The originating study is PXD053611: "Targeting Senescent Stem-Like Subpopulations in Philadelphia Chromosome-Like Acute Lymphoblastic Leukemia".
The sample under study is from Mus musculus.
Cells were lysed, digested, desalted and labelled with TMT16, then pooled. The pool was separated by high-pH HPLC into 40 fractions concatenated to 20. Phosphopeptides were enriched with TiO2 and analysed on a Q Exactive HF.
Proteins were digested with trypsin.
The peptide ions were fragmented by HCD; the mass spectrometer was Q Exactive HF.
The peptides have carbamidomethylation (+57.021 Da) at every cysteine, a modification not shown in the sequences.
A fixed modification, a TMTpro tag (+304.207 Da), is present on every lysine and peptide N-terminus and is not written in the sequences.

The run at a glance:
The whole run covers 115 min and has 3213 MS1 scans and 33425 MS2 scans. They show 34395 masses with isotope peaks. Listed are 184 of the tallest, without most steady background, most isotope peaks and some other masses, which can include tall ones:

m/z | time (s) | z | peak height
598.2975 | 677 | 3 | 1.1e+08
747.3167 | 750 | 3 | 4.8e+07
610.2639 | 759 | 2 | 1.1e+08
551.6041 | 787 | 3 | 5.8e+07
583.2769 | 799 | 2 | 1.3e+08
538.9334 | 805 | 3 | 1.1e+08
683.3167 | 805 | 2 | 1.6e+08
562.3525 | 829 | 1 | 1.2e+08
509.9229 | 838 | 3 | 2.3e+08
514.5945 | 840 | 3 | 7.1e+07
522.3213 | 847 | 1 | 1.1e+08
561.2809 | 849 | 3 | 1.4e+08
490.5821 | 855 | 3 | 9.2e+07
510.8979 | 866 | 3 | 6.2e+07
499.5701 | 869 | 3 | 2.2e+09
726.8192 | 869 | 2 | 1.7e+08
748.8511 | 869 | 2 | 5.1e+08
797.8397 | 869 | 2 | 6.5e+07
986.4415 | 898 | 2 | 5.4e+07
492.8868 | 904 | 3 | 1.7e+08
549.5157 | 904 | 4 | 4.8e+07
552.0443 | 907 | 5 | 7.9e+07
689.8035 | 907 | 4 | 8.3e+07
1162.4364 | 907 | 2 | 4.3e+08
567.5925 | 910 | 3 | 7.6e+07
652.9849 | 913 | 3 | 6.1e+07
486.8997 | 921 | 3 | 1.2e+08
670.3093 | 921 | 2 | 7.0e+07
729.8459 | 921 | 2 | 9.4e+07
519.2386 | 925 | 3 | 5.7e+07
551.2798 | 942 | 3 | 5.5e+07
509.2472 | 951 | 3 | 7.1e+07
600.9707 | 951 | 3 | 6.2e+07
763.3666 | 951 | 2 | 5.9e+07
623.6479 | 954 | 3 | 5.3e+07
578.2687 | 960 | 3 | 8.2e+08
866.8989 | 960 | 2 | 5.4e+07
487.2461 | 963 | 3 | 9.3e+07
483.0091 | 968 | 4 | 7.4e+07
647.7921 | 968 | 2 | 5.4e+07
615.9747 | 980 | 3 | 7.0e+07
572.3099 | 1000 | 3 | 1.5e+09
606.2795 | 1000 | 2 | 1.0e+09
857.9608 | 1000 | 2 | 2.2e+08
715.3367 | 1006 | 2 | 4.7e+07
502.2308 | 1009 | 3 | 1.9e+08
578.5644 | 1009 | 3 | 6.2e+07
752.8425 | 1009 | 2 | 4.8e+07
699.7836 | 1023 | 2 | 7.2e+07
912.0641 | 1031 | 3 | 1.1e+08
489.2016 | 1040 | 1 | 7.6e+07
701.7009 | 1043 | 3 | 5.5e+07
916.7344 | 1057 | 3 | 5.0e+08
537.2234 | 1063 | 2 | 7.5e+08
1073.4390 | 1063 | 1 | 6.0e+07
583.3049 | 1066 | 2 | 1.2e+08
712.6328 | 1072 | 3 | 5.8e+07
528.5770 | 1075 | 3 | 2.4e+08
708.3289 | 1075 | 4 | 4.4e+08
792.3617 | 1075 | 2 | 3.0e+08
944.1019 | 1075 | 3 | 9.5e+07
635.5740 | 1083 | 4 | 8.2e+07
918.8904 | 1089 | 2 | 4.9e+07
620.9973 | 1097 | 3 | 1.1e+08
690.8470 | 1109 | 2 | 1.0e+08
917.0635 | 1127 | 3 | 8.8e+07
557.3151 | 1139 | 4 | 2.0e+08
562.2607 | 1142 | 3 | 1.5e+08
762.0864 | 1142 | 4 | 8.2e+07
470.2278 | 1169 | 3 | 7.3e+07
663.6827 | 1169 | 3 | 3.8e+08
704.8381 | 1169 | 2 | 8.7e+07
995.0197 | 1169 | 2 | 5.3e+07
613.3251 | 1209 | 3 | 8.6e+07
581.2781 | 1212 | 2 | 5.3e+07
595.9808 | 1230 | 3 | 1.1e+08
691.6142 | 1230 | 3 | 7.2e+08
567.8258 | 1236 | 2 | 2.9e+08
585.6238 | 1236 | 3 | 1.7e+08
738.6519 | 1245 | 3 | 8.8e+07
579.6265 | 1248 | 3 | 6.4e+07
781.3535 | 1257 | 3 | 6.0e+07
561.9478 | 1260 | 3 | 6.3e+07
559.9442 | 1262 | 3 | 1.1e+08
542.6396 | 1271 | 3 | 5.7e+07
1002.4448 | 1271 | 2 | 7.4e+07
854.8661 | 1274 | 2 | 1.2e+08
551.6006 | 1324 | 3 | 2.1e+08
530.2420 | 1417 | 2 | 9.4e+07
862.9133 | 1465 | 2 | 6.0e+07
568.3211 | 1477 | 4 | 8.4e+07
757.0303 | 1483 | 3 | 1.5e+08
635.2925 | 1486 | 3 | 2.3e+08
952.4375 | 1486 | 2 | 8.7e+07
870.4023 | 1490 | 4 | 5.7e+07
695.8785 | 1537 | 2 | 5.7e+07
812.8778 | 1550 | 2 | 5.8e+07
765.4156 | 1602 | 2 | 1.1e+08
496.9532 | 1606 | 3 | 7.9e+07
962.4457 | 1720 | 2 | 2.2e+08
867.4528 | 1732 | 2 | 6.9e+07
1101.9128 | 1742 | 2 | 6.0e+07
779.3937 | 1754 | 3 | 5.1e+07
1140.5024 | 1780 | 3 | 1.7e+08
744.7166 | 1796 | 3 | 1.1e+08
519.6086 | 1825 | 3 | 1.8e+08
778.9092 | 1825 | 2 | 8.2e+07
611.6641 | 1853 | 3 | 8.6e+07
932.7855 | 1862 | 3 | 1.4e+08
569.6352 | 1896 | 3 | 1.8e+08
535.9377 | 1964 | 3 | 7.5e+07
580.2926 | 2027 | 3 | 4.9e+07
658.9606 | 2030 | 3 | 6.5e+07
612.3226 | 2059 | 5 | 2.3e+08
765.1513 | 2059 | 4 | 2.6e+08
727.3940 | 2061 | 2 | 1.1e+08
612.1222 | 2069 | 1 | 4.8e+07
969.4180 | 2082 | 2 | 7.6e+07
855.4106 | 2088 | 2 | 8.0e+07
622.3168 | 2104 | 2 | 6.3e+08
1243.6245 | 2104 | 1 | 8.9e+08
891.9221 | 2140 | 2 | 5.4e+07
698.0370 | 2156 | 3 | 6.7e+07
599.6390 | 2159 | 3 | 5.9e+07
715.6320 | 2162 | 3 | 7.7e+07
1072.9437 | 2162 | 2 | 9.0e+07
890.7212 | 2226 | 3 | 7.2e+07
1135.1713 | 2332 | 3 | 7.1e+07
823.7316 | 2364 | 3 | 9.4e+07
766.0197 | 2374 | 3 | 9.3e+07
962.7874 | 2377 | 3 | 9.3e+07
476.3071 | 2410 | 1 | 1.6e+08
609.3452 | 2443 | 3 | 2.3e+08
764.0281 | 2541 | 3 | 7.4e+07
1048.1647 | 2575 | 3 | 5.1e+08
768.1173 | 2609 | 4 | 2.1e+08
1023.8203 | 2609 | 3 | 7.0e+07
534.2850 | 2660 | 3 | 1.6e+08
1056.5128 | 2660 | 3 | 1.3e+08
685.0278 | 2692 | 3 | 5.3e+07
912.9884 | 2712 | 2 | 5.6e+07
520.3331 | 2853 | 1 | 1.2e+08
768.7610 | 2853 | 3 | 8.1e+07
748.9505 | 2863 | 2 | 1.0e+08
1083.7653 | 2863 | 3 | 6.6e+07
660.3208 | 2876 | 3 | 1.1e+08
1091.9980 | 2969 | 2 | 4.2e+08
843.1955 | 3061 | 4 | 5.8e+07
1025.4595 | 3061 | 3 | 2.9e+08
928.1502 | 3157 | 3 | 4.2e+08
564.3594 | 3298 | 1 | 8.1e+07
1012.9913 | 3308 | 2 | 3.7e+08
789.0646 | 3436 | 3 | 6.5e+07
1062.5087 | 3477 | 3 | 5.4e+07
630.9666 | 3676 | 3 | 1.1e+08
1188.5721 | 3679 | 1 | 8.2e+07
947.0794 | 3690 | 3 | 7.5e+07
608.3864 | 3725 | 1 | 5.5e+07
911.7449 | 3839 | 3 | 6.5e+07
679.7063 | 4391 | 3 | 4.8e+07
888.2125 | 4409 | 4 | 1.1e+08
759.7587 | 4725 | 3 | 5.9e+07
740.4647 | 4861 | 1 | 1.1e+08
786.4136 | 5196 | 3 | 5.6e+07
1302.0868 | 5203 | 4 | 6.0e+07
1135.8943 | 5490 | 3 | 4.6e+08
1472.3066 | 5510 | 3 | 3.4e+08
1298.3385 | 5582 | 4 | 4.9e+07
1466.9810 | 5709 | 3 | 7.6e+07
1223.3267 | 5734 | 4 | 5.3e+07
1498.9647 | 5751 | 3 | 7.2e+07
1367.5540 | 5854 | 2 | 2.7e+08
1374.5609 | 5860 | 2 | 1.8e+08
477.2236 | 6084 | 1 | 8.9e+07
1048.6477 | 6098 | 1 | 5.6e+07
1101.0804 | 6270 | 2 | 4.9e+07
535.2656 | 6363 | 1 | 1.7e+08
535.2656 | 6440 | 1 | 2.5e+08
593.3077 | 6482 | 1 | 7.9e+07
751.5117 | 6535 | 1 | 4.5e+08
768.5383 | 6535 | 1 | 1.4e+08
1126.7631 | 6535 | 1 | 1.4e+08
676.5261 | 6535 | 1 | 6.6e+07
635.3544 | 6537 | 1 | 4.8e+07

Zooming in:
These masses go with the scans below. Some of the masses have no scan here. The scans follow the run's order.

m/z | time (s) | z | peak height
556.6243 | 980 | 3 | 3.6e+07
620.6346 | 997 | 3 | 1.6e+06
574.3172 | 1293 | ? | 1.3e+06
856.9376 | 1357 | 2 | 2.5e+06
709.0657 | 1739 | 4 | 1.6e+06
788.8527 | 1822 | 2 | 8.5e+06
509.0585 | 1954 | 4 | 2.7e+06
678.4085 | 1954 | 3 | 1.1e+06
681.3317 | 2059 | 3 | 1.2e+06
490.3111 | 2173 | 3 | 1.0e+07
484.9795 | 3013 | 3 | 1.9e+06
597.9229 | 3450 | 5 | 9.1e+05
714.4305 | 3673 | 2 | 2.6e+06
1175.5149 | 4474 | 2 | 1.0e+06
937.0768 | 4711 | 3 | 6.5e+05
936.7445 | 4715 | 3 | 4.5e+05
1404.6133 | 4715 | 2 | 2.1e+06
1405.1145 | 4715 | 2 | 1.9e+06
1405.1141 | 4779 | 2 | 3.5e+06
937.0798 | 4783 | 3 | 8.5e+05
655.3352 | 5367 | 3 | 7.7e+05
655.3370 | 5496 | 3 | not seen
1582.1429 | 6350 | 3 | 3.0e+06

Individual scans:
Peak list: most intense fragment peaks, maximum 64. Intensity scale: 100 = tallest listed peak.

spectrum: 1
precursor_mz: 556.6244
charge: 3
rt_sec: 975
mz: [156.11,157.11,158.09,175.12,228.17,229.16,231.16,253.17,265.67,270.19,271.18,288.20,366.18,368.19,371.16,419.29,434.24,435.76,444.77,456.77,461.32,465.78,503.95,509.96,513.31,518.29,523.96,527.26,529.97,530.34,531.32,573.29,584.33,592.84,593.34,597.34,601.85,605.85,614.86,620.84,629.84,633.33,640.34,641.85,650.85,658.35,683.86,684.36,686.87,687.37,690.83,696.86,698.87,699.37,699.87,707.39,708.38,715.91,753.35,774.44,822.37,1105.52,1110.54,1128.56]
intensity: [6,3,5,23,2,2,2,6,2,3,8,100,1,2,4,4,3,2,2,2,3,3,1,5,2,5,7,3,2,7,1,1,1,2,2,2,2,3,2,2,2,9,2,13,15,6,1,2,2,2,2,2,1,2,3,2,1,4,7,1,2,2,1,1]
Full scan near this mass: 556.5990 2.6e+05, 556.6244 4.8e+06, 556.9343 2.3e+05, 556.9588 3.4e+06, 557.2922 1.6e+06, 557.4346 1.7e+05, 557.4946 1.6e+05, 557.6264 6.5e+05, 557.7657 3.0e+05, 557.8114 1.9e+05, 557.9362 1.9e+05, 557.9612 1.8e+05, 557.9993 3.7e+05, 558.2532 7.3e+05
Proposed peptides: {"RS(ph)PERPTGDLR": 0.95}
Assigned peaks: 288.20 = y2, 175.12 = y1, 641.85 = b9-98^2+, 271.18 = y2-17, 523.96 = precursor-98^3+, 530.34 = b2-98, 658.35 = y6, 158.09 = y1-17, 371.16 = internal PTGD, 461.32 = b1, 157.11 = y1-18, 270.19 = y2-18, 265.67 = b2-98^2+, 456.77 = b5-98^2+, 640.34 = y6-18, 231.16 = b1^2+, 690.83 = b9^2+, 584.33 = b8-98^2+

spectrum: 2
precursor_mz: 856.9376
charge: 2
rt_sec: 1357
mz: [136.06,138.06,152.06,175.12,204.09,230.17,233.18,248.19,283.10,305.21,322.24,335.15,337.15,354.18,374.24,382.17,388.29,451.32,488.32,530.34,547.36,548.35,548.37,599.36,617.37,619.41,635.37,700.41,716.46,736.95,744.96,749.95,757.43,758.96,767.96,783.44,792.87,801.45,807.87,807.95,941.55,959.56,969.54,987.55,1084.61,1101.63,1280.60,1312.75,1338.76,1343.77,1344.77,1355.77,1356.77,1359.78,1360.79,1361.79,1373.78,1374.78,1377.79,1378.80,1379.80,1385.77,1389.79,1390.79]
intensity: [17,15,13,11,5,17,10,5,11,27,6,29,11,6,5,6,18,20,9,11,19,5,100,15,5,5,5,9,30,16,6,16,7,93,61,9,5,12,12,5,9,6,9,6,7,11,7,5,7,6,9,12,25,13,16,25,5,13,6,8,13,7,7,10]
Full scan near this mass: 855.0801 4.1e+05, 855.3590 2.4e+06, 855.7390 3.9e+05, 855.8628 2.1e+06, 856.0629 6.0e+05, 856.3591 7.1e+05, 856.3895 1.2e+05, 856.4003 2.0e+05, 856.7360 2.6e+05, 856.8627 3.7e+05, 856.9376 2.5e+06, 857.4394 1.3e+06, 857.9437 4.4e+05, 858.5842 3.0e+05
Proposed peptides: {"SRS(ph)TT(ph)PAPK": 0.45, "SRS(ph)T(ph)TPAPK": 0.20, "S(ph)RSTT(ph)PAPK": 0.15, "SRST(ph)T(ph)PAPK": 0.10}
Assigned peaks (first sequence): 548.37 = y2, 716.46 = y4, 305.21 = cleaved tag, 451.32 = y1, 530.34 = b2-18, 619.41 = y3, 548.35 = b2, 807.95 = precursor-98^2+, 617.37 = b3-98

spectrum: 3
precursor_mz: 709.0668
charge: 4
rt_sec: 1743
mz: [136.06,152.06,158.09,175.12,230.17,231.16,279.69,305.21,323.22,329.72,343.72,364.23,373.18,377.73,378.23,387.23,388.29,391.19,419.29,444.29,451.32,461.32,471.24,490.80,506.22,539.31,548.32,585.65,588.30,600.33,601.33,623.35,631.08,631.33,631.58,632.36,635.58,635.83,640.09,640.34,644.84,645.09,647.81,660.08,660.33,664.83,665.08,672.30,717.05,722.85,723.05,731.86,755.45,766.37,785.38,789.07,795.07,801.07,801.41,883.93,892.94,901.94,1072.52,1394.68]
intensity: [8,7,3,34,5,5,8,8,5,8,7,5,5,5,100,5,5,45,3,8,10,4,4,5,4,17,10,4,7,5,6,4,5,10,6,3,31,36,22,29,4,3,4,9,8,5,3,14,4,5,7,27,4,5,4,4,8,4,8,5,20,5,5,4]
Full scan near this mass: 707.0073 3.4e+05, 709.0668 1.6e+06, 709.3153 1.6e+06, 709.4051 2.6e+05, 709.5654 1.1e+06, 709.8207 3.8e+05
Proposed peptides: {"RPQS(ph)PGVS(ph)PAHSERLPS(ph)DSER": 0.95}
Assigned peaks: 378.23 = b4-98^2+, 391.19 = y3, 175.12 = y1, 731.86 = y13-98^2+, 672.30 = y6-98, 279.69 = b2^2+, 305.21 = cleaved tag, 588.30 = b8-98^2+, 343.72 = b3^2+, 231.16 = b1^2+, 373.18 = y3-18, 785.38 = y7-98, 471.24 = y8-98^2+, 647.81 = y11-98^2+, 461.32 = b1, 506.22 = y4, 755.45 = b4-98, 158.09 = y1-17

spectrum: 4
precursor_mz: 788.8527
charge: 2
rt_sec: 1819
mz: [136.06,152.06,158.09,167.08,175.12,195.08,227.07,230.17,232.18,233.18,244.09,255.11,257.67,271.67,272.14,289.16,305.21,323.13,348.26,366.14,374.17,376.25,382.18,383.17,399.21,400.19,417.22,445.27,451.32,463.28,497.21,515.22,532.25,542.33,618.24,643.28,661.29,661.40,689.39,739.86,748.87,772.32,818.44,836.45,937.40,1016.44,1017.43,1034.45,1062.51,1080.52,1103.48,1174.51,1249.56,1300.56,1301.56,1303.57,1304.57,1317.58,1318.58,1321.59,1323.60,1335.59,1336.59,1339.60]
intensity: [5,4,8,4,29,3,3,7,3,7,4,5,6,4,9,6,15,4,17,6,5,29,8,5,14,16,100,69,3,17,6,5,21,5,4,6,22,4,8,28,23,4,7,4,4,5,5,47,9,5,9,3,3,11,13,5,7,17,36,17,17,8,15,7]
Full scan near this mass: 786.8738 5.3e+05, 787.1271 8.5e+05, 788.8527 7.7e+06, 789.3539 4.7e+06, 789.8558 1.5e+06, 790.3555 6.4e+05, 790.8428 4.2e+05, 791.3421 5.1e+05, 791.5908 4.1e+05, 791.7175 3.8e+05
Proposed peptides: {"AS(ph)PFEEDQNR": 0.99}
Assigned peaks: 417.22 = y3, 445.27 = b2-98, 1034.45 = y8, 376.25 = b1, 175.12 = y1, 739.86 = precursor-98^2+, 661.29 = y5, 532.25 = y4, 348.26 = a1, 400.19 = y3-17, 305.21 = cleaved tag, 399.21 = y3-18, 272.14 = y2-17, 1062.51 = b7-98, 1103.48 = y9-98, 689.39 = b4-98, 158.09 = y1-17, 818.44 = b5-98, 289.16 = y2, 643.28 = y5-18, 1017.43 = y8-17, 1016.44 = y8-18, 374.17 = internal PFE, 515.22 = y4-17, 542.33 = b3-98, 937.40 = y7, 244.09 = internal DQ, 772.32 = y6-18, 618.24 = internal PFEED

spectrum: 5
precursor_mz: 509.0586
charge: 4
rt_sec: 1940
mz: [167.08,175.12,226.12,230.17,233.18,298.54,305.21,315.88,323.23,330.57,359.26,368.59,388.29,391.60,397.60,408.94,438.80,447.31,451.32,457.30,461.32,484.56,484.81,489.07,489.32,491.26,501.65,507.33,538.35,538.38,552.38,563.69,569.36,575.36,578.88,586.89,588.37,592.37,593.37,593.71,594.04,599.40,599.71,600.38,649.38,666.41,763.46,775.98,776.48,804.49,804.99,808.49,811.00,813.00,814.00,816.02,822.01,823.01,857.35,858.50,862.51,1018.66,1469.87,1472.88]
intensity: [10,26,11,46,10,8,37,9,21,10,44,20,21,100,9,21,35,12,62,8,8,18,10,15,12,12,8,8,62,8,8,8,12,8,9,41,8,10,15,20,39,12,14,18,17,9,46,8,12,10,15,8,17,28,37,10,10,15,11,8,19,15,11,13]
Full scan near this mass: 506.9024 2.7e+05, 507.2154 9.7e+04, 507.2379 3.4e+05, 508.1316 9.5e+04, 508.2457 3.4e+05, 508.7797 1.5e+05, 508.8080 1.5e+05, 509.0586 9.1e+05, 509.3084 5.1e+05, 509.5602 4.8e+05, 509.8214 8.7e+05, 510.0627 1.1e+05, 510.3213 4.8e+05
Proposed peptides: {"KRPLS(ph)PQSK": 0.99}
Assigned peaks: 538.35 = y2, 451.32 = y1, 763.46 = y4, 586.89 = b5-98^2+, 305.21 = cleaved tag, 438.80 = b2-17^2+, 368.59 = b4^3+, 484.56 = precursor-98^4+, 649.38 = y3-17, 447.31 = b2^2+, 484.81 = precursor-98^4+ 13C, 666.41 = y3, 298.54 = b2^3+, 552.38 = b4^2+

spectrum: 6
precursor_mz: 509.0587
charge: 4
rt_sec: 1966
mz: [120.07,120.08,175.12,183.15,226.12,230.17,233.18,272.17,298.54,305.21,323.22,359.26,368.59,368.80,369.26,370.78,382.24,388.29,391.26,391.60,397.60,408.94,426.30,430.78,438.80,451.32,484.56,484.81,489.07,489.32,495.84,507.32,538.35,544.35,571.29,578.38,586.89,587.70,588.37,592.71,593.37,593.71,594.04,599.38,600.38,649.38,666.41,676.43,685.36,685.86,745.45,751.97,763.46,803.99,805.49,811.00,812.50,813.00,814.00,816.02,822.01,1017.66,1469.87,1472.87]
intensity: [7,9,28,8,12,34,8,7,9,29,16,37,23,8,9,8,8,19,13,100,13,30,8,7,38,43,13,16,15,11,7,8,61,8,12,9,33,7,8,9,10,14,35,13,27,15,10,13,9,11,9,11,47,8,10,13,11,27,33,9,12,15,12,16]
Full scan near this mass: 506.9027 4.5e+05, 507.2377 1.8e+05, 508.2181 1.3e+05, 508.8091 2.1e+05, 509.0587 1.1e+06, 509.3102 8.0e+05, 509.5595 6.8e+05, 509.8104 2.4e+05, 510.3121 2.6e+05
The same precursor as scan 5 and at about the same time. The peaks in common include that scan's b2^3+, b4^3+, y1, y2, y3 and y4.
Proposed peptides: {"KRPLS(ph)PQSK": 0.99}
Assigned peaks: 538.35 = y2, 763.46 = y4, 451.32 = y1, 438.80 = b2-17^2+, 586.89 = b5-98^2+, 305.21 = cleaved tag, 368.59 = b4^3+, 484.81 = precursor-98^4+ 13C, 649.38 = y3-17, 484.56 = precursor-98^4+, 666.41 = y3, 369.26 = b1^2+, 745.45 = y4-18, 298.54 = b2^3+, 382.24 = y4^2+, 495.84 = b3^2+

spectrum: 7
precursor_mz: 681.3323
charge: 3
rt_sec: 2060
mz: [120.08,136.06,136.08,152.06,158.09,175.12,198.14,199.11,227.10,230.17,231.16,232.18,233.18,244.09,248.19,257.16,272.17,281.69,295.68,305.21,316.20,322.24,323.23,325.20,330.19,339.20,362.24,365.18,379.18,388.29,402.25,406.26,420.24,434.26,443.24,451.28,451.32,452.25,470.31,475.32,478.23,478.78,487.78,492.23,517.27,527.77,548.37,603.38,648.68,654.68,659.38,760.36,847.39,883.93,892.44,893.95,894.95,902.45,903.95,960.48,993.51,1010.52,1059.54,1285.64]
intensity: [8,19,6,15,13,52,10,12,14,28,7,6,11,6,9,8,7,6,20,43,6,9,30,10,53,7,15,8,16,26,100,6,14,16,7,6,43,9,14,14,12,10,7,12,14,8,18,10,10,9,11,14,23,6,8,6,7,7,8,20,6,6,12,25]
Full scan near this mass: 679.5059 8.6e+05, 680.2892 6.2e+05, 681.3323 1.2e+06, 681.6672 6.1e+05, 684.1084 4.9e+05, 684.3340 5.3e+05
Proposed peptides: {"ERS(ph)PEVLSGGEDGAVR": 0.99}
Assigned peaks: 402.25 = y4, 330.19 = b3-98^2+, 175.12 = y1, 305.21 = cleaved tag, 1285.64 = y13, 847.39 = y9, 960.48 = y10, 295.68 = b2^2+, 379.18 = b3^2+, 434.26 = b1, 760.36 = y8, 517.27 = y5, 227.10 = internal PE, 158.09 = y1-17, 492.23 = b5^2+, 1059.54 = y11, 199.11 = internal PE-28, 659.38 = b3-98, 648.68 = precursor-98^3+, 257.16 = y2-17, 443.24 = b5-98^2+, 244.09 = internal GGE, 406.26 = a1

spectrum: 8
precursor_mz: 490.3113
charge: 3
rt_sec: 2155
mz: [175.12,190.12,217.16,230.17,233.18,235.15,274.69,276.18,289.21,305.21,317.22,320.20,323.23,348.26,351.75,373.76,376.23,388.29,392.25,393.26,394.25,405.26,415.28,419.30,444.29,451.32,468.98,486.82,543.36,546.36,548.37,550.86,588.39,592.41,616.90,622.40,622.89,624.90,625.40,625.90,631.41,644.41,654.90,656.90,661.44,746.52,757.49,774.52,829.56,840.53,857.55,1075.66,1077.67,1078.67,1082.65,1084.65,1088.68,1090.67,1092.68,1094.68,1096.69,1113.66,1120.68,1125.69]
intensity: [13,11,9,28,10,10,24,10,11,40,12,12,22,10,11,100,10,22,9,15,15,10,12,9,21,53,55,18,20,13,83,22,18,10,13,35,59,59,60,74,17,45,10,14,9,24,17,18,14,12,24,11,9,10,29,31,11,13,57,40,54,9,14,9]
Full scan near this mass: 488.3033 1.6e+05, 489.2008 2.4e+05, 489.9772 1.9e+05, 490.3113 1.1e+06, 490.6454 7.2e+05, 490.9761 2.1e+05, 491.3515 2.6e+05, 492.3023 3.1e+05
Proposed peptides: {"RVTIM(ox)PK": 0.98}
Assigned peaks: 548.37 = y2, 468.98 = precursor-64^3+, 451.32 = y1, 644.41 = b3-17, 305.21 = cleaved tag, 274.69 = y2^2+, 857.55 = b5-64, 746.52 = a4, 543.36 = b2-17, 774.52 = b4, 757.49 = b4-17, 661.44 = b3

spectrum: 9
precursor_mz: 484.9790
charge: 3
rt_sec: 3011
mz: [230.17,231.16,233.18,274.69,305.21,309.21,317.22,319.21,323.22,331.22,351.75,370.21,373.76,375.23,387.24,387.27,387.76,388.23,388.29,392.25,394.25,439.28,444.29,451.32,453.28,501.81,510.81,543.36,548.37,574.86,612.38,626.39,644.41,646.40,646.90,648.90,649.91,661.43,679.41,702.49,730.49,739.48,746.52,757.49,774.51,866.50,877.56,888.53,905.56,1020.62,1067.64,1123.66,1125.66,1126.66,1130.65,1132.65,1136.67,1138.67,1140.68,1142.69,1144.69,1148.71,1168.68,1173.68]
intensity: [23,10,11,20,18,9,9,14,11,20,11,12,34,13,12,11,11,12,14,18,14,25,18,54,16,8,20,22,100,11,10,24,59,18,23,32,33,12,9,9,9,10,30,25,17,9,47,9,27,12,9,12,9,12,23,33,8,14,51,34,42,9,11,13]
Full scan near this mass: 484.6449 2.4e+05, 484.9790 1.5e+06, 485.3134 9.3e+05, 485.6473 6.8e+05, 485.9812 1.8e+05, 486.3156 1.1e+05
Relative to scan 8, this peptide measures about 16.00 Da lighter. Recurring here: scan 8's b3, b4, y1, y2 and y2^2+.
Proposed peptides: {"RVTIMPK": 0.98}
Assigned peaks: 548.37 = y2, 644.41 = b3-17, 451.32 = y1, 877.56 = a5, 746.52 = a4, 905.56 = b5, 757.49 = b4-17, 543.36 = b2-17, 331.22 = b3^2+, 274.69 = y2^2+, 305.21 = cleaved tag, 774.51 = b4, 453.28 = b5^2+, 661.43 = b3, 387.76 = b4^2+, 231.16 = b1^2+, 679.41 = y3, 888.53 = b5-17, 501.81 = b6^2+

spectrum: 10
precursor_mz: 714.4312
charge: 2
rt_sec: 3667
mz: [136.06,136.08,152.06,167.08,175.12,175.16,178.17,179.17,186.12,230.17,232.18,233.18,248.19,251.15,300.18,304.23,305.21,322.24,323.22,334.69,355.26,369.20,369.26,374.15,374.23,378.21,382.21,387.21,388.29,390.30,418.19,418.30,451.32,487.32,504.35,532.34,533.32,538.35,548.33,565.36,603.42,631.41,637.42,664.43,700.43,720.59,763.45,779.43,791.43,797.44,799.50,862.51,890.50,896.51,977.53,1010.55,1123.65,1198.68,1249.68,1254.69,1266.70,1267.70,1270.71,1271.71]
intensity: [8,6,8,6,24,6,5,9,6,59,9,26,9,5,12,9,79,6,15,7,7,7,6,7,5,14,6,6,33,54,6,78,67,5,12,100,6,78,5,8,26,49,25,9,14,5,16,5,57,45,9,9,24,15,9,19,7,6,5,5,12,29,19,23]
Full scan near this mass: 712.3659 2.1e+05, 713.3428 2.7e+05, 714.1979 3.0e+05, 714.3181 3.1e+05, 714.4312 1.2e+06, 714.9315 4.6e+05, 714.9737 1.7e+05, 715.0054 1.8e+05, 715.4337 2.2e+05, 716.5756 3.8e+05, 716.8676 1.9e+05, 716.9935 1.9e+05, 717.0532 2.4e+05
Proposed peptides: {"LNVCVSK": 0.99}
Assigned peaks: 532.34 = b2, 305.21 = cleaved tag, 538.35 = y2, 418.30 = b1, 451.32 = y1, 791.43 = b4, 390.30 = a1, 631.41 = b3, 797.44 = y4, 603.42 = a3, 637.42 = y3, 890.50 = b5, 1010.55 = y6, 763.45 = a4, 896.51 = y5, 504.35 = a2, 862.51 = a5, 977.53 = b6, 374.15 = internal NVC, 779.43 = y4-18

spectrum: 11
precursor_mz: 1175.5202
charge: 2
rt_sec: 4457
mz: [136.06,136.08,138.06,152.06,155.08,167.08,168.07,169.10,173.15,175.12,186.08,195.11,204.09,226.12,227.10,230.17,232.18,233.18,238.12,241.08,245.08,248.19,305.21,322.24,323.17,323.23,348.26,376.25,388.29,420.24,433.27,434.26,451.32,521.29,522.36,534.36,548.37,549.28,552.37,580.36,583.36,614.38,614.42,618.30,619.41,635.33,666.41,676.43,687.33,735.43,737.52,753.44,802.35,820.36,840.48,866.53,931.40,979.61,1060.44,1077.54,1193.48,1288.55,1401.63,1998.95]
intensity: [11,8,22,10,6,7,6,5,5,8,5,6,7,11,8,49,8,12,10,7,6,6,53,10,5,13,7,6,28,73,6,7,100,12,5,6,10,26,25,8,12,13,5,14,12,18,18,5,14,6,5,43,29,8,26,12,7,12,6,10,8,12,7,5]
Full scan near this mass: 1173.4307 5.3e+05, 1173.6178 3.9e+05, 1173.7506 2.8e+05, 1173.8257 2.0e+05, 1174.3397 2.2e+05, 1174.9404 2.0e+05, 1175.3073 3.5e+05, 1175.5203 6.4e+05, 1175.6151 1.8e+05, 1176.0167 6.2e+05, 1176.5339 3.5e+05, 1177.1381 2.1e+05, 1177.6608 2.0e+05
Proposed peptides: {"DES(ph)S(ph)DEEDLLSNTK": 0.98}
Assigned peaks: 451.32 = y1, 420.24 = b1, 305.21 = cleaved tag, 753.44 = y4, 549.28 = b2, 552.37 = y2, 666.41 = y3, 618.30 = b3-98, 866.53 = y5, 979.61 = y6, 521.29 = a2, 735.43 = y4-18, 534.36 = y2-18

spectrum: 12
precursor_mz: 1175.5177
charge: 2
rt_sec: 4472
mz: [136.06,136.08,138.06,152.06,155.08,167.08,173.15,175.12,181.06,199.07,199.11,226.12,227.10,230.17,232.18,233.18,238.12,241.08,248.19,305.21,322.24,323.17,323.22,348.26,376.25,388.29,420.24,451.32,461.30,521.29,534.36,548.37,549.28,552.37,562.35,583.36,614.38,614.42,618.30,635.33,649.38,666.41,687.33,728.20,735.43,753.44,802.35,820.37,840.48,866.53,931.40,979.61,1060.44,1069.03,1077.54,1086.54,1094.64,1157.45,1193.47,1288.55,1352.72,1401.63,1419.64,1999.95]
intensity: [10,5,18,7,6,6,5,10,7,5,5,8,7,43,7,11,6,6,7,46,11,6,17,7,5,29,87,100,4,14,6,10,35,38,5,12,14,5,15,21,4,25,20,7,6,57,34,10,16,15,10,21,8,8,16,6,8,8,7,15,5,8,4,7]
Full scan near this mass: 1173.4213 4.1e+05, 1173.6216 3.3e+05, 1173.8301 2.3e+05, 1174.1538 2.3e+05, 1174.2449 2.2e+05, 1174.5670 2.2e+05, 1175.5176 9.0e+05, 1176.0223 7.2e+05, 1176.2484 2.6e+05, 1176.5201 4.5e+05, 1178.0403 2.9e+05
Same precursor as scan 11 and at about the same time. Shared peaks include scan 11's b1, b2, y1, y2, y3, y4, y5 and y6.
Proposed peptides: {"DES(ph)S(ph)DEEDLLSNTK": 0.99}
Assigned peaks: 451.32 = y1, 420.24 = b1, 753.44 = y4, 305.21 = cleaved tag, 552.37 = y2, 549.28 = b2, 666.41 = y3, 979.61 = y6, 618.30 = b3-98, 866.53 = y5, 521.29 = a2, 1094.64 = y7, 735.43 = y4-18, 534.36 = y2-18, 1352.72 = y9, 649.38 = y3-17

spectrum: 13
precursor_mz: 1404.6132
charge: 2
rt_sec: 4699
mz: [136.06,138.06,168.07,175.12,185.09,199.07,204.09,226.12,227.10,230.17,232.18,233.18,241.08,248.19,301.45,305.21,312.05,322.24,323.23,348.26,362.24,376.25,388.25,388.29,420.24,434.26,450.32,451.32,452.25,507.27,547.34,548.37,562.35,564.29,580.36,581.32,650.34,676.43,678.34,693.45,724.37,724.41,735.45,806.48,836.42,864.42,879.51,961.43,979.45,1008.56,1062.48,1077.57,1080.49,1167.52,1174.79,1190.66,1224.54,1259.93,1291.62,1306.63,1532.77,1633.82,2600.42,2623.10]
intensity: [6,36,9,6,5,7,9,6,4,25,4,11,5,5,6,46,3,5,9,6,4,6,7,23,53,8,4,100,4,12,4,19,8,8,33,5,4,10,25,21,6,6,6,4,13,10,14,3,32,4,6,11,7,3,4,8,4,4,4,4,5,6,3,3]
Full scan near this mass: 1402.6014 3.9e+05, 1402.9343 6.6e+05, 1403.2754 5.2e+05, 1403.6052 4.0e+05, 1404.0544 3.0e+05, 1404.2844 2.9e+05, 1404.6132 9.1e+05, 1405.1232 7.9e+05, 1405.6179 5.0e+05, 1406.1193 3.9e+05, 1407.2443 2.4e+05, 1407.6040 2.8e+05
Proposed peptides: {"DSGNWDTSGS(ph)ELS(ph)EGELEK": 0.98}
Assigned peaks: 451.32 = y1, 420.24 = b1, 305.21 = cleaved tag, 580.36 = y2, 979.45 = b6, 678.34 = b4, 693.45 = y3, 879.51 = y5, 836.42 = a5, 507.27 = b2, 1077.57 = y7-98, 864.42 = b5, 564.29 = b3, 562.35 = y2-18, 1190.66 = y8-98, 1080.49 = b7, 1062.48 = b7-18, 650.34 = a4, 1224.54 = b9, 1008.56 = y6, 1167.52 = b8, 961.43 = b6-18

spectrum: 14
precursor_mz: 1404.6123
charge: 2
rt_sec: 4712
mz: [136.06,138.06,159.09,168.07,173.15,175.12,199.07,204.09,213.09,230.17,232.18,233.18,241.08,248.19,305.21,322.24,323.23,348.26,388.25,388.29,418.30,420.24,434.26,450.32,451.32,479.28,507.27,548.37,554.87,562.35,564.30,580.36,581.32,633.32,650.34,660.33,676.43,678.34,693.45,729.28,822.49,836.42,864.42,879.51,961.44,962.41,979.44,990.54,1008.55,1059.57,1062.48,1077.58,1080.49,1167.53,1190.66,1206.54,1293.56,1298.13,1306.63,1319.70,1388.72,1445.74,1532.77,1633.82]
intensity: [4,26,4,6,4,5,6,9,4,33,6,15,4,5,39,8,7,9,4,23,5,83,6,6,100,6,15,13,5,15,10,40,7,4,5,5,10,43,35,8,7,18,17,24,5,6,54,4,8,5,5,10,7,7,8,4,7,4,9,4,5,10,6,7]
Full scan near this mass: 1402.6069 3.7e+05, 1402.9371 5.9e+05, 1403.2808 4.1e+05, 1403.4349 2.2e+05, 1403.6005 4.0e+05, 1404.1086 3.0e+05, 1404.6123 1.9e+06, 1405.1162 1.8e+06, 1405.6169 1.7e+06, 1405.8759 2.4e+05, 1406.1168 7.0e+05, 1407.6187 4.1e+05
Same precursor as scan 13 and at about the same time. The peaks in common include that scan's b6, b7, b8, y1, y2, y3, y5 and y6.
Proposed peptides: {"DSGNWDTSGS(ph)ELS(ph)EGELEK": 0.80, "DSGNWDTS(ph)GSELS(ph)EGELEK": 0.20}
Assigned peaks (first sequence): 451.32 = y1, 420.24 = b1, 979.44 = b6, 678.34 = b4, 580.36 = y2, 305.21 = cleaved tag, 693.45 = y3, 879.51 = y5, 836.42 = a5, 864.42 = b5, 507.27 = b2, 562.35 = y2-18, 1077.58 = y7-98, 564.30 = b3, 1190.66 = y8-98, 1008.55 = y6, 1080.49 = b7, 1293.56 = b10-98, 1167.53 = b8, 822.49 = y4, 479.28 = a2, 962.41 = b6-17, 650.34 = a4, 961.44 = b6-18, 660.33 = b4-18, 1062.48 = b7-18, 159.09 = immonium W, 1319.70 = y9-98, 990.54 = y6-18, 1206.54 = b9-18

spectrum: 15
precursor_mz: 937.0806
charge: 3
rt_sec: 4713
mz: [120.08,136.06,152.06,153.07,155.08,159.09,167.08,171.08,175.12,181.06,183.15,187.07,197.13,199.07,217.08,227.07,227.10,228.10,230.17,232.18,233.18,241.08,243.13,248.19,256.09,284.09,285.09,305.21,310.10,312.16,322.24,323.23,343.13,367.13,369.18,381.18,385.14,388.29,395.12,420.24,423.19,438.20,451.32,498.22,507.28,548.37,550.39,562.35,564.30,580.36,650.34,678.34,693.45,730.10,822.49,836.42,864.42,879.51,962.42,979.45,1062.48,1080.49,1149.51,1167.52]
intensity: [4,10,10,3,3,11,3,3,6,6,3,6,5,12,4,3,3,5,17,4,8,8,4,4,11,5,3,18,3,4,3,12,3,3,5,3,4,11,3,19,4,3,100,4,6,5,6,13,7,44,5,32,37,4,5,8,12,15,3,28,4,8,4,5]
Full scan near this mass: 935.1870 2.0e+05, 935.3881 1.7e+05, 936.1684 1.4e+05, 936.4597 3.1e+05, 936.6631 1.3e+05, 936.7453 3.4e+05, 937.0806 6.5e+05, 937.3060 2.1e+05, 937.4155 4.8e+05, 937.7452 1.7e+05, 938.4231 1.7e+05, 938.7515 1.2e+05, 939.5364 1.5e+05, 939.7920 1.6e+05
Proposed peptides: {"DSGNWDTSGS(ph)ELS(ph)EGELEK picked at isotope +1": 0.90, "DSGNWDTS(ph)GSELS(ph)EGELEK picked at isotope +1": 0.05}
Assigned peaks (first sequence): 451.32 = y1, 580.36 = y2, 693.45 = y3, 678.34 = b4, 979.45 = b6, 420.24 = b1, 305.21 = cleaved tag, 879.51 = y5, 562.35 = y2-18, 864.42 = b5, 199.07 = internal DT-18, 159.09 = immonium W, 836.42 = a5, 1080.49 = b7, 564.30 = b3, 507.28 = b2, 187.07 = internal EG, 822.49 = y4, 1167.52 = b8, 650.34 = a4, 217.08 = internal DT, 243.13 = internal EL, 1062.48 = b7-18, 1149.51 = b8-18, 962.42 = b6-17

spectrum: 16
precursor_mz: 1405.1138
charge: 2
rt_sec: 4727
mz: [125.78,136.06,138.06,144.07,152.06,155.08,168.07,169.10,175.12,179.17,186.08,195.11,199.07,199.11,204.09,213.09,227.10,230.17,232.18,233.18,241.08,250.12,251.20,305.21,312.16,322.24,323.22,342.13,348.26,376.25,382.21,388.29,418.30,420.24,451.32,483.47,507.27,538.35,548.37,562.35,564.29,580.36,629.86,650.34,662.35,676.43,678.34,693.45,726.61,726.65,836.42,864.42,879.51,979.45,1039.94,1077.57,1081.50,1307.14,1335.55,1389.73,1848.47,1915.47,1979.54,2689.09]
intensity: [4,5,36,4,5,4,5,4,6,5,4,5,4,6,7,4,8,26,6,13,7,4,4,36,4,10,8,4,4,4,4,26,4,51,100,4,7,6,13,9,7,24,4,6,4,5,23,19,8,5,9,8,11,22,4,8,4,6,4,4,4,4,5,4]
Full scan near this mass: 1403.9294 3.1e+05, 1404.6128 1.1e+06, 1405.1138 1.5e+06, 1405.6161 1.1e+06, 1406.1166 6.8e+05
Proposed peptides: {"DSGNWDT(ph)SGSELS(ph)EGELEK picked at isotope +1": 0.40, "DSGNWDTS(ph)GSELS(ph)EGELEK picked at isotope +1": 0.30, "DSGNWDTSGS(ph)ELS(ph)EGELEK picked at isotope +1": 0.20}
Assigned peaks (first sequence): 451.32 = y1, 420.24 = b1, 305.21 = cleaved tag, 580.36 = y2, 678.34 = b4, 979.45 = b6, 693.45 = y3, 879.51 = y5, 836.42 = a5, 562.35 = y2-18, 1077.57 = y7-98, 864.42 = b5, 564.29 = b3, 507.27 = b2, 650.34 = a4

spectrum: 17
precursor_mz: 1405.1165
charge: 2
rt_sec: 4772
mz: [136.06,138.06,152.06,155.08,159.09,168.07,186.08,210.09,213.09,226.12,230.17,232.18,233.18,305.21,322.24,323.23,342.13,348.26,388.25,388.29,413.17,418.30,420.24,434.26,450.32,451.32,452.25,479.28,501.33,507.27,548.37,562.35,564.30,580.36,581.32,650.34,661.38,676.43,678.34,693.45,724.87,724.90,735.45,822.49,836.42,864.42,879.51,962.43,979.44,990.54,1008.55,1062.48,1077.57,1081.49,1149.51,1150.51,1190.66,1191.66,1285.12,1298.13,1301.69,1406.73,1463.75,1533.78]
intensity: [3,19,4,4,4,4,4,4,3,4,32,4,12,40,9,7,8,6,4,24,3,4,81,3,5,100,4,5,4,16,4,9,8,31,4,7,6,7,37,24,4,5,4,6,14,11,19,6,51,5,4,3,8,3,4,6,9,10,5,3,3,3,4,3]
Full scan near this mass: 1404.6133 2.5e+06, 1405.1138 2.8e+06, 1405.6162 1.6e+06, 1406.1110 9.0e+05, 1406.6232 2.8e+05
Proposed peptides: {"DSGNWDTS(ph)GSELS(ph)EGELEK picked at isotope +1": 0.60, "DSGNWDT(ph)SGSELS(ph)EGELEK picked at isotope +1": 0.35}
Assigned peaks (first sequence): 451.32 = y1, 420.24 = b1, 979.44 = b6, 305.21 = cleaved tag, 678.34 = b4, 580.36 = y2, 693.45 = y3, 879.51 = y5, 507.27 = b2, 836.42 = a5, 864.42 = b5, 1191.66 = y8-98 13C, 1190.66 = y8-98, 562.35 = y2-18, 564.30 = b3, 1077.57 = y7-98, 650.34 = a4, 962.43 = b6-17, 1150.51 = b8-98 13C, 822.49 = y4, 990.54 = y6-18, 479.28 = a2, 159.09 = immonium W, 1463.75 = y11-98, 1149.51 = b8-98, 1008.55 = y6, 1062.48 = b7-18, 1406.73 = y10-98

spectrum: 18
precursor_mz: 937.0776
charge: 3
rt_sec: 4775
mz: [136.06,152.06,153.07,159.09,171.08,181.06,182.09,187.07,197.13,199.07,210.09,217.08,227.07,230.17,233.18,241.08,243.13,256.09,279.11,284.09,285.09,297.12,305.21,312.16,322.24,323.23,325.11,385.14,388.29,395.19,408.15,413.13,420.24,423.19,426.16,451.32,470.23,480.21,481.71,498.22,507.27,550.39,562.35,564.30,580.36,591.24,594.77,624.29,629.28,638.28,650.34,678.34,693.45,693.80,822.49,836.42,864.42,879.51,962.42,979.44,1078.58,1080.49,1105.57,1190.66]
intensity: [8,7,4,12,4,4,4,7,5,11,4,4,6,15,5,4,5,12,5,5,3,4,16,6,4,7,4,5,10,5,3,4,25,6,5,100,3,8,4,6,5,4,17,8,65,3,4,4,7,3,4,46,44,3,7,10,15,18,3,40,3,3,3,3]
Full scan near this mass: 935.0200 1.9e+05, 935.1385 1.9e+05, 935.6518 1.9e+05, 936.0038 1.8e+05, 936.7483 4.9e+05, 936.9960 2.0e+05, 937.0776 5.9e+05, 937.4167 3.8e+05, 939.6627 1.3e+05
Proposed peptides: {"DSGNWDTS(ph)GSELS(ph)EGELEK picked at isotope +1": 0.60, "DSGNWDTSGS(ph)ELS(ph)EGELEK picked at isotope +1": 0.25, "DSGNWDTS(ph)GS(ph)ELSEGELEK picked at isotope +1": 0.10}
Assigned peaks (first sequence): 451.32 = y1, 580.36 = y2, 678.34 = b4, 693.45 = y3, 979.44 = b6, 420.24 = b1, 879.51 = y5, 562.35 = y2-18, 305.21 = cleaved tag, 864.42 = b5, 159.09 = immonium W, 199.07 = internal DT-18, 836.42 = a5, 564.30 = b3, 187.07 = internal EG, 822.49 = y4, 243.13 = internal EL, 507.27 = b2, 650.34 = a4, 217.08 = internal DT, 962.42 = b6-17, 1080.49 = b7, 1190.66 = y8-98

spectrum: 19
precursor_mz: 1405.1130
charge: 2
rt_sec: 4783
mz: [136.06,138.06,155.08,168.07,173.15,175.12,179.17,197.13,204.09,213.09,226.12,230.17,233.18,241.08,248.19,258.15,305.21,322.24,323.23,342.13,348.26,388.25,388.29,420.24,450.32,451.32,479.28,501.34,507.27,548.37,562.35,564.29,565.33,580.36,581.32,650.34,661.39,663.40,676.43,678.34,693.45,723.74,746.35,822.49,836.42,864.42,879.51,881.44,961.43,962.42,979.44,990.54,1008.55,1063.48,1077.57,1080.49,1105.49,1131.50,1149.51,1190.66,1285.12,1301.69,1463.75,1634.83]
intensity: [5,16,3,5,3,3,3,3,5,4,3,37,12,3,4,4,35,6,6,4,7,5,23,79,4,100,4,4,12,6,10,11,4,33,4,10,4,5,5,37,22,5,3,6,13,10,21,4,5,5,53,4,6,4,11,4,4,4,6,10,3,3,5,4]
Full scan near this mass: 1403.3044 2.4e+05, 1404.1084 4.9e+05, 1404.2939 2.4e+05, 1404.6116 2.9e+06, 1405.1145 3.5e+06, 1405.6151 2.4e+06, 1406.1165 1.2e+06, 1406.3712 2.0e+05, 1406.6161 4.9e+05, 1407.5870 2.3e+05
Proposed peptides: {"DSGNWDTS(ph)GSELS(ph)EGELEK picked at isotope +1": 0.95}
Assigned peaks: 451.32 = y1, 420.24 = b1, 979.44 = b6, 678.34 = b4, 305.21 = cleaved tag, 580.36 = y2, 693.45 = y3, 879.51 = y5, 836.42 = a5, 507.27 = b2, 1077.57 = y7-98, 564.29 = b3, 1190.66 = y8-98, 562.35 = y2-18, 650.34 = a4, 864.42 = b5, 1149.51 = b8-98, 822.49 = y4, 1008.55 = y6, 962.42 = b6-17, 1463.75 = y11-98, 961.43 = b6-18, 990.54 = y6-18, 479.28 = a2, 1063.48 = b7-17, 1080.49 = b7

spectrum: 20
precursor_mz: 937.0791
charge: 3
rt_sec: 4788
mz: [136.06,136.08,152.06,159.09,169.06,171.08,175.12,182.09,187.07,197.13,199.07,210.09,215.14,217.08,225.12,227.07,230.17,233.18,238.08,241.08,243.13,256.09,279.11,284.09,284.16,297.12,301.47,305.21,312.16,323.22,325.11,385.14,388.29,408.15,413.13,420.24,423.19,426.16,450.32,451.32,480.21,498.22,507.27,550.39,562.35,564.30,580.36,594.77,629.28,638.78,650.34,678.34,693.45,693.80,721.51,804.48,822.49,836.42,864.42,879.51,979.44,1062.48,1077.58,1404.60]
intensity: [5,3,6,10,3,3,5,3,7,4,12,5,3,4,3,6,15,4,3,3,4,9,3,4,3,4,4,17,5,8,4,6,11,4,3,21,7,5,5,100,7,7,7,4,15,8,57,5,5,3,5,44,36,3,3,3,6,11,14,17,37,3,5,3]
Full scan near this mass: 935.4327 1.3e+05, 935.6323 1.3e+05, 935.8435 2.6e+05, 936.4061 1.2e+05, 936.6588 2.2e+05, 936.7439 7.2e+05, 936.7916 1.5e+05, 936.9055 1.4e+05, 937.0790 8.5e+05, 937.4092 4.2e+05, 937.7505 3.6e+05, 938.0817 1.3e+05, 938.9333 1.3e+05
Proposed peptides: {"DSGNWDTS(ph)GSELS(ph)EGELEK picked at isotope +1": 0.45, "DSGNWDTSGS(ph)ELS(ph)EGELEK picked at isotope +1": 0.30, "DSGNWDT(ph)SGSELS(ph)EGELEK picked at isotope +1": 0.15}
Assigned peaks (first sequence): 451.32 = y1, 580.36 = y2, 678.34 = b4, 979.44 = b6, 693.45 = y3, 420.24 = b1, 879.51 = y5, 305.21 = cleaved tag, 562.35 = y2-18, 864.42 = b5, 199.07 = internal DT-18, 836.42 = a5, 159.09 = immonium W, 564.30 = b3, 507.27 = b2, 187.07 = internal EG, 822.49 = y4, 650.34 = a4, 1077.58 = y7-98, 217.08 = internal DT, 243.13 = internal EL, 804.48 = y4-18, 225.12 = internal EL-18, 215.14 = internal EL-28, 1062.48 = b7-18, 169.06 = internal EG-18

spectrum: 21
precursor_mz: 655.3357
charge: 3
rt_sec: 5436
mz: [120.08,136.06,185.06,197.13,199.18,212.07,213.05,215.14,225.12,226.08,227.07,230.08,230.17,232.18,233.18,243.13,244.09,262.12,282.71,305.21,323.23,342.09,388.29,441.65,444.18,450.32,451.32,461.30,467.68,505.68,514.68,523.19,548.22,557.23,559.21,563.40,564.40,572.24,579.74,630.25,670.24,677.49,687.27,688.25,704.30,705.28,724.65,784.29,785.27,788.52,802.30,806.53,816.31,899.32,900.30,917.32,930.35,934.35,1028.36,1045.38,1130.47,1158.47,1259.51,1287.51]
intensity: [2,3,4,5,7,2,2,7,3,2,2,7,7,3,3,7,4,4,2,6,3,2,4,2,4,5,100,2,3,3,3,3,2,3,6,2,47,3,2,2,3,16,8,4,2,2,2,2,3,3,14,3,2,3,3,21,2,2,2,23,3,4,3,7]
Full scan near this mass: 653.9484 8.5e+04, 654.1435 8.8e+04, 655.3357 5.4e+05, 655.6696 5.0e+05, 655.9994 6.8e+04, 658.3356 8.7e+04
Proposed peptides: {"M(ox)LS(ph)CEHELLK": 0.90}
Assigned peaks: 451.32 = y1, 564.40 = y2, 677.49 = y3, 243.13 = internal EL, 1287.51 = b7, 215.14 = internal EL-28, 305.21 = cleaved tag, 1158.47 = b6, 806.53 = y4, 788.52 = y4-18, 225.12 = internal EL-18, 1259.51 = a7, 1130.47 = a6, 282.71 = y2^2+, 579.74 = b6^2+

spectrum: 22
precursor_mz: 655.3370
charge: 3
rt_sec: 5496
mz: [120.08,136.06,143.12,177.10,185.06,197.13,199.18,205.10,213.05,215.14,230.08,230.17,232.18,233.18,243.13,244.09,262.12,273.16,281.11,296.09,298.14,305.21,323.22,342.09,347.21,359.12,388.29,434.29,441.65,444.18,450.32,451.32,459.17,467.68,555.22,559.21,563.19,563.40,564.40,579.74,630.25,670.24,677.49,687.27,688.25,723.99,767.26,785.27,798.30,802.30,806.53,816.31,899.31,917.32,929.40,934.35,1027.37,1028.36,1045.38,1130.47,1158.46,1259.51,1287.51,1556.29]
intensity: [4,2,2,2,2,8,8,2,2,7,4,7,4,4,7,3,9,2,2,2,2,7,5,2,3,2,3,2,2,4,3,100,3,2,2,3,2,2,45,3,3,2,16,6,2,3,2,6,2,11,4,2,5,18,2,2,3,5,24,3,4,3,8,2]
The same precursor as scan 21. Shared peaks include scan 21's b6, b6^2+, b7, y1, y2, y3 and y4.
Proposed peptides: {"M(ox)LS(ph)CEHELLK": 0.90}
Assigned peaks: 451.32 = y1, 564.40 = y2, 677.49 = y3, 1287.51 = b7, 215.14 = internal EL-28, 305.21 = cleaved tag, 243.13 = internal EL, 806.53 = y4, 1158.46 = b6, 1259.51 = a7, 1130.47 = a6, 579.74 = b6^2+, 434.29 = y1-17

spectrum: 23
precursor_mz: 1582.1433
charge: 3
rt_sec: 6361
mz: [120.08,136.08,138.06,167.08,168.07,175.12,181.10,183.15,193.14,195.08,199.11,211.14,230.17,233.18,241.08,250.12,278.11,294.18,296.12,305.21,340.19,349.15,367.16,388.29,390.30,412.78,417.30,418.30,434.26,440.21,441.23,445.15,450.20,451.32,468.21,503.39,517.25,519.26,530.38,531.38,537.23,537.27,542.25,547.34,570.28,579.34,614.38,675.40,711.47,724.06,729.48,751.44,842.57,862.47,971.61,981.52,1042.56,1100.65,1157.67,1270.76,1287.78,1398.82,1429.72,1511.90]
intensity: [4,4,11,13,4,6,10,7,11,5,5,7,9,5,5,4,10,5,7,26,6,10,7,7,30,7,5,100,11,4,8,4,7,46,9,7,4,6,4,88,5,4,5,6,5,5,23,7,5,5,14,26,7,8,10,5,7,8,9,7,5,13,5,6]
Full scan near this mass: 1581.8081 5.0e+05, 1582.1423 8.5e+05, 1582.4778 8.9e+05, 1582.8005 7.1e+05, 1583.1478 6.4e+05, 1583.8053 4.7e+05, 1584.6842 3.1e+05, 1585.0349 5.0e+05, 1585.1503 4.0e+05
Proposed peptides: {"IIPTLEEGLQLPS(ph)PTATSQLPLESDAVECLNYQHYK picked at isotope +1": 0.45, "IIPTLEEGLQLPSPTATSQLPLES(ph)DAVECLNYQHYK picked at isotope +1": 0.15, "IIPTLEEGLQLPSPTATS(ph)QLPLESDAVECLNYQHYK picked at isotope +1": 0.10, "IIPTLEEGLQLPSPT(ph)ATSQLPLESDAVECLNYQHYK picked at isotope +1": 0.05}
Assigned peaks (first sequence): 418.30 = b1, 531.38 = b2, 451.32 = y1, 390.30 = a1, 751.44 = y3, 305.21 = cleaved tag, 614.38 = y2, 729.48 = b4, 1398.82 = b10, 278.11 = internal NY, 971.61 = b6, 181.10 = internal PT-18, 1157.67 = b8, 1100.65 = b7, 862.47 = y4-17, 441.23 = internal PTLE, 183.15 = internal IP-28, 842.57 = b5, 1270.76 = b9, 1042.56 = y5, 211.14 = internal IP, 503.39 = a2, 340.19 = internal PLE, 1511.90 = b11, 519.26 = internal LNYQ, 570.28 = internal PTLEE, 199.11 = internal PT, 711.47 = b4-18, 542.25 = internal PLESD, 1429.72 = y8, 250.12 = internal NY-28, 136.08 = immonium Y

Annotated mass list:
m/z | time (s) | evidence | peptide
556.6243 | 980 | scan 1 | RS(ph)PERPTGDLR
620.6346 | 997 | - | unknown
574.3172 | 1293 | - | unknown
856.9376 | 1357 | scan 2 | SRS(ph)TT(ph)PAPK (site uncertain)
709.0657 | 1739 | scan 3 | RPQS(ph)PGVS(ph)PAHSERLPS(ph)DSER
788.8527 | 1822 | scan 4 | AS(ph)PFEEDQNR
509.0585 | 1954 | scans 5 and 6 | KRPLS(ph)PQSK
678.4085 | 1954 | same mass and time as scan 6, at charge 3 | KRPLS(ph)PQSK
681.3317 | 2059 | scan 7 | ERS(ph)PEVLSGGEDGAVR
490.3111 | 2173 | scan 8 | RVTIM(ox)PK
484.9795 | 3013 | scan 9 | RVTIMPK
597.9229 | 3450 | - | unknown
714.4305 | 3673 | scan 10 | LNVCVSK
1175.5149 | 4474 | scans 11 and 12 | DES(ph)S(ph)DEEDLLSNTK
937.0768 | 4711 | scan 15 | DSGNWDTSGS(ph)ELS(ph)EGELEK picked at isotope +1 (site uncertain)
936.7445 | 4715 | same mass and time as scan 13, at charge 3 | DSGNWDTSGS(ph)ELS(ph)EGELEK
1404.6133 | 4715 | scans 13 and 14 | DSGNWDTSGS(ph)ELS(ph)EGELEK
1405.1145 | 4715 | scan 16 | DSGNWDT(ph)SGSELS(ph)EGELEK picked at isotope +1 (site uncertain)
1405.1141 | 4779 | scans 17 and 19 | DSGNWDTS(ph)GSELS(ph)EGELEK picked at isotope +1
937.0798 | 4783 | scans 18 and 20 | DSGNWDTS(ph)GSELS(ph)EGELEK picked at isotope +1 (site uncertain)
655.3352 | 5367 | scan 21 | M(ox)LS(ph)CEHELLK
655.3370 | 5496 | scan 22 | M(ox)LS(ph)CEHELLK
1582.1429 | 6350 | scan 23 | IIPTLEEGLQLPS(ph)PTATSQLPLESDAVECLNYQHYK picked at isotope +1 (only a guess)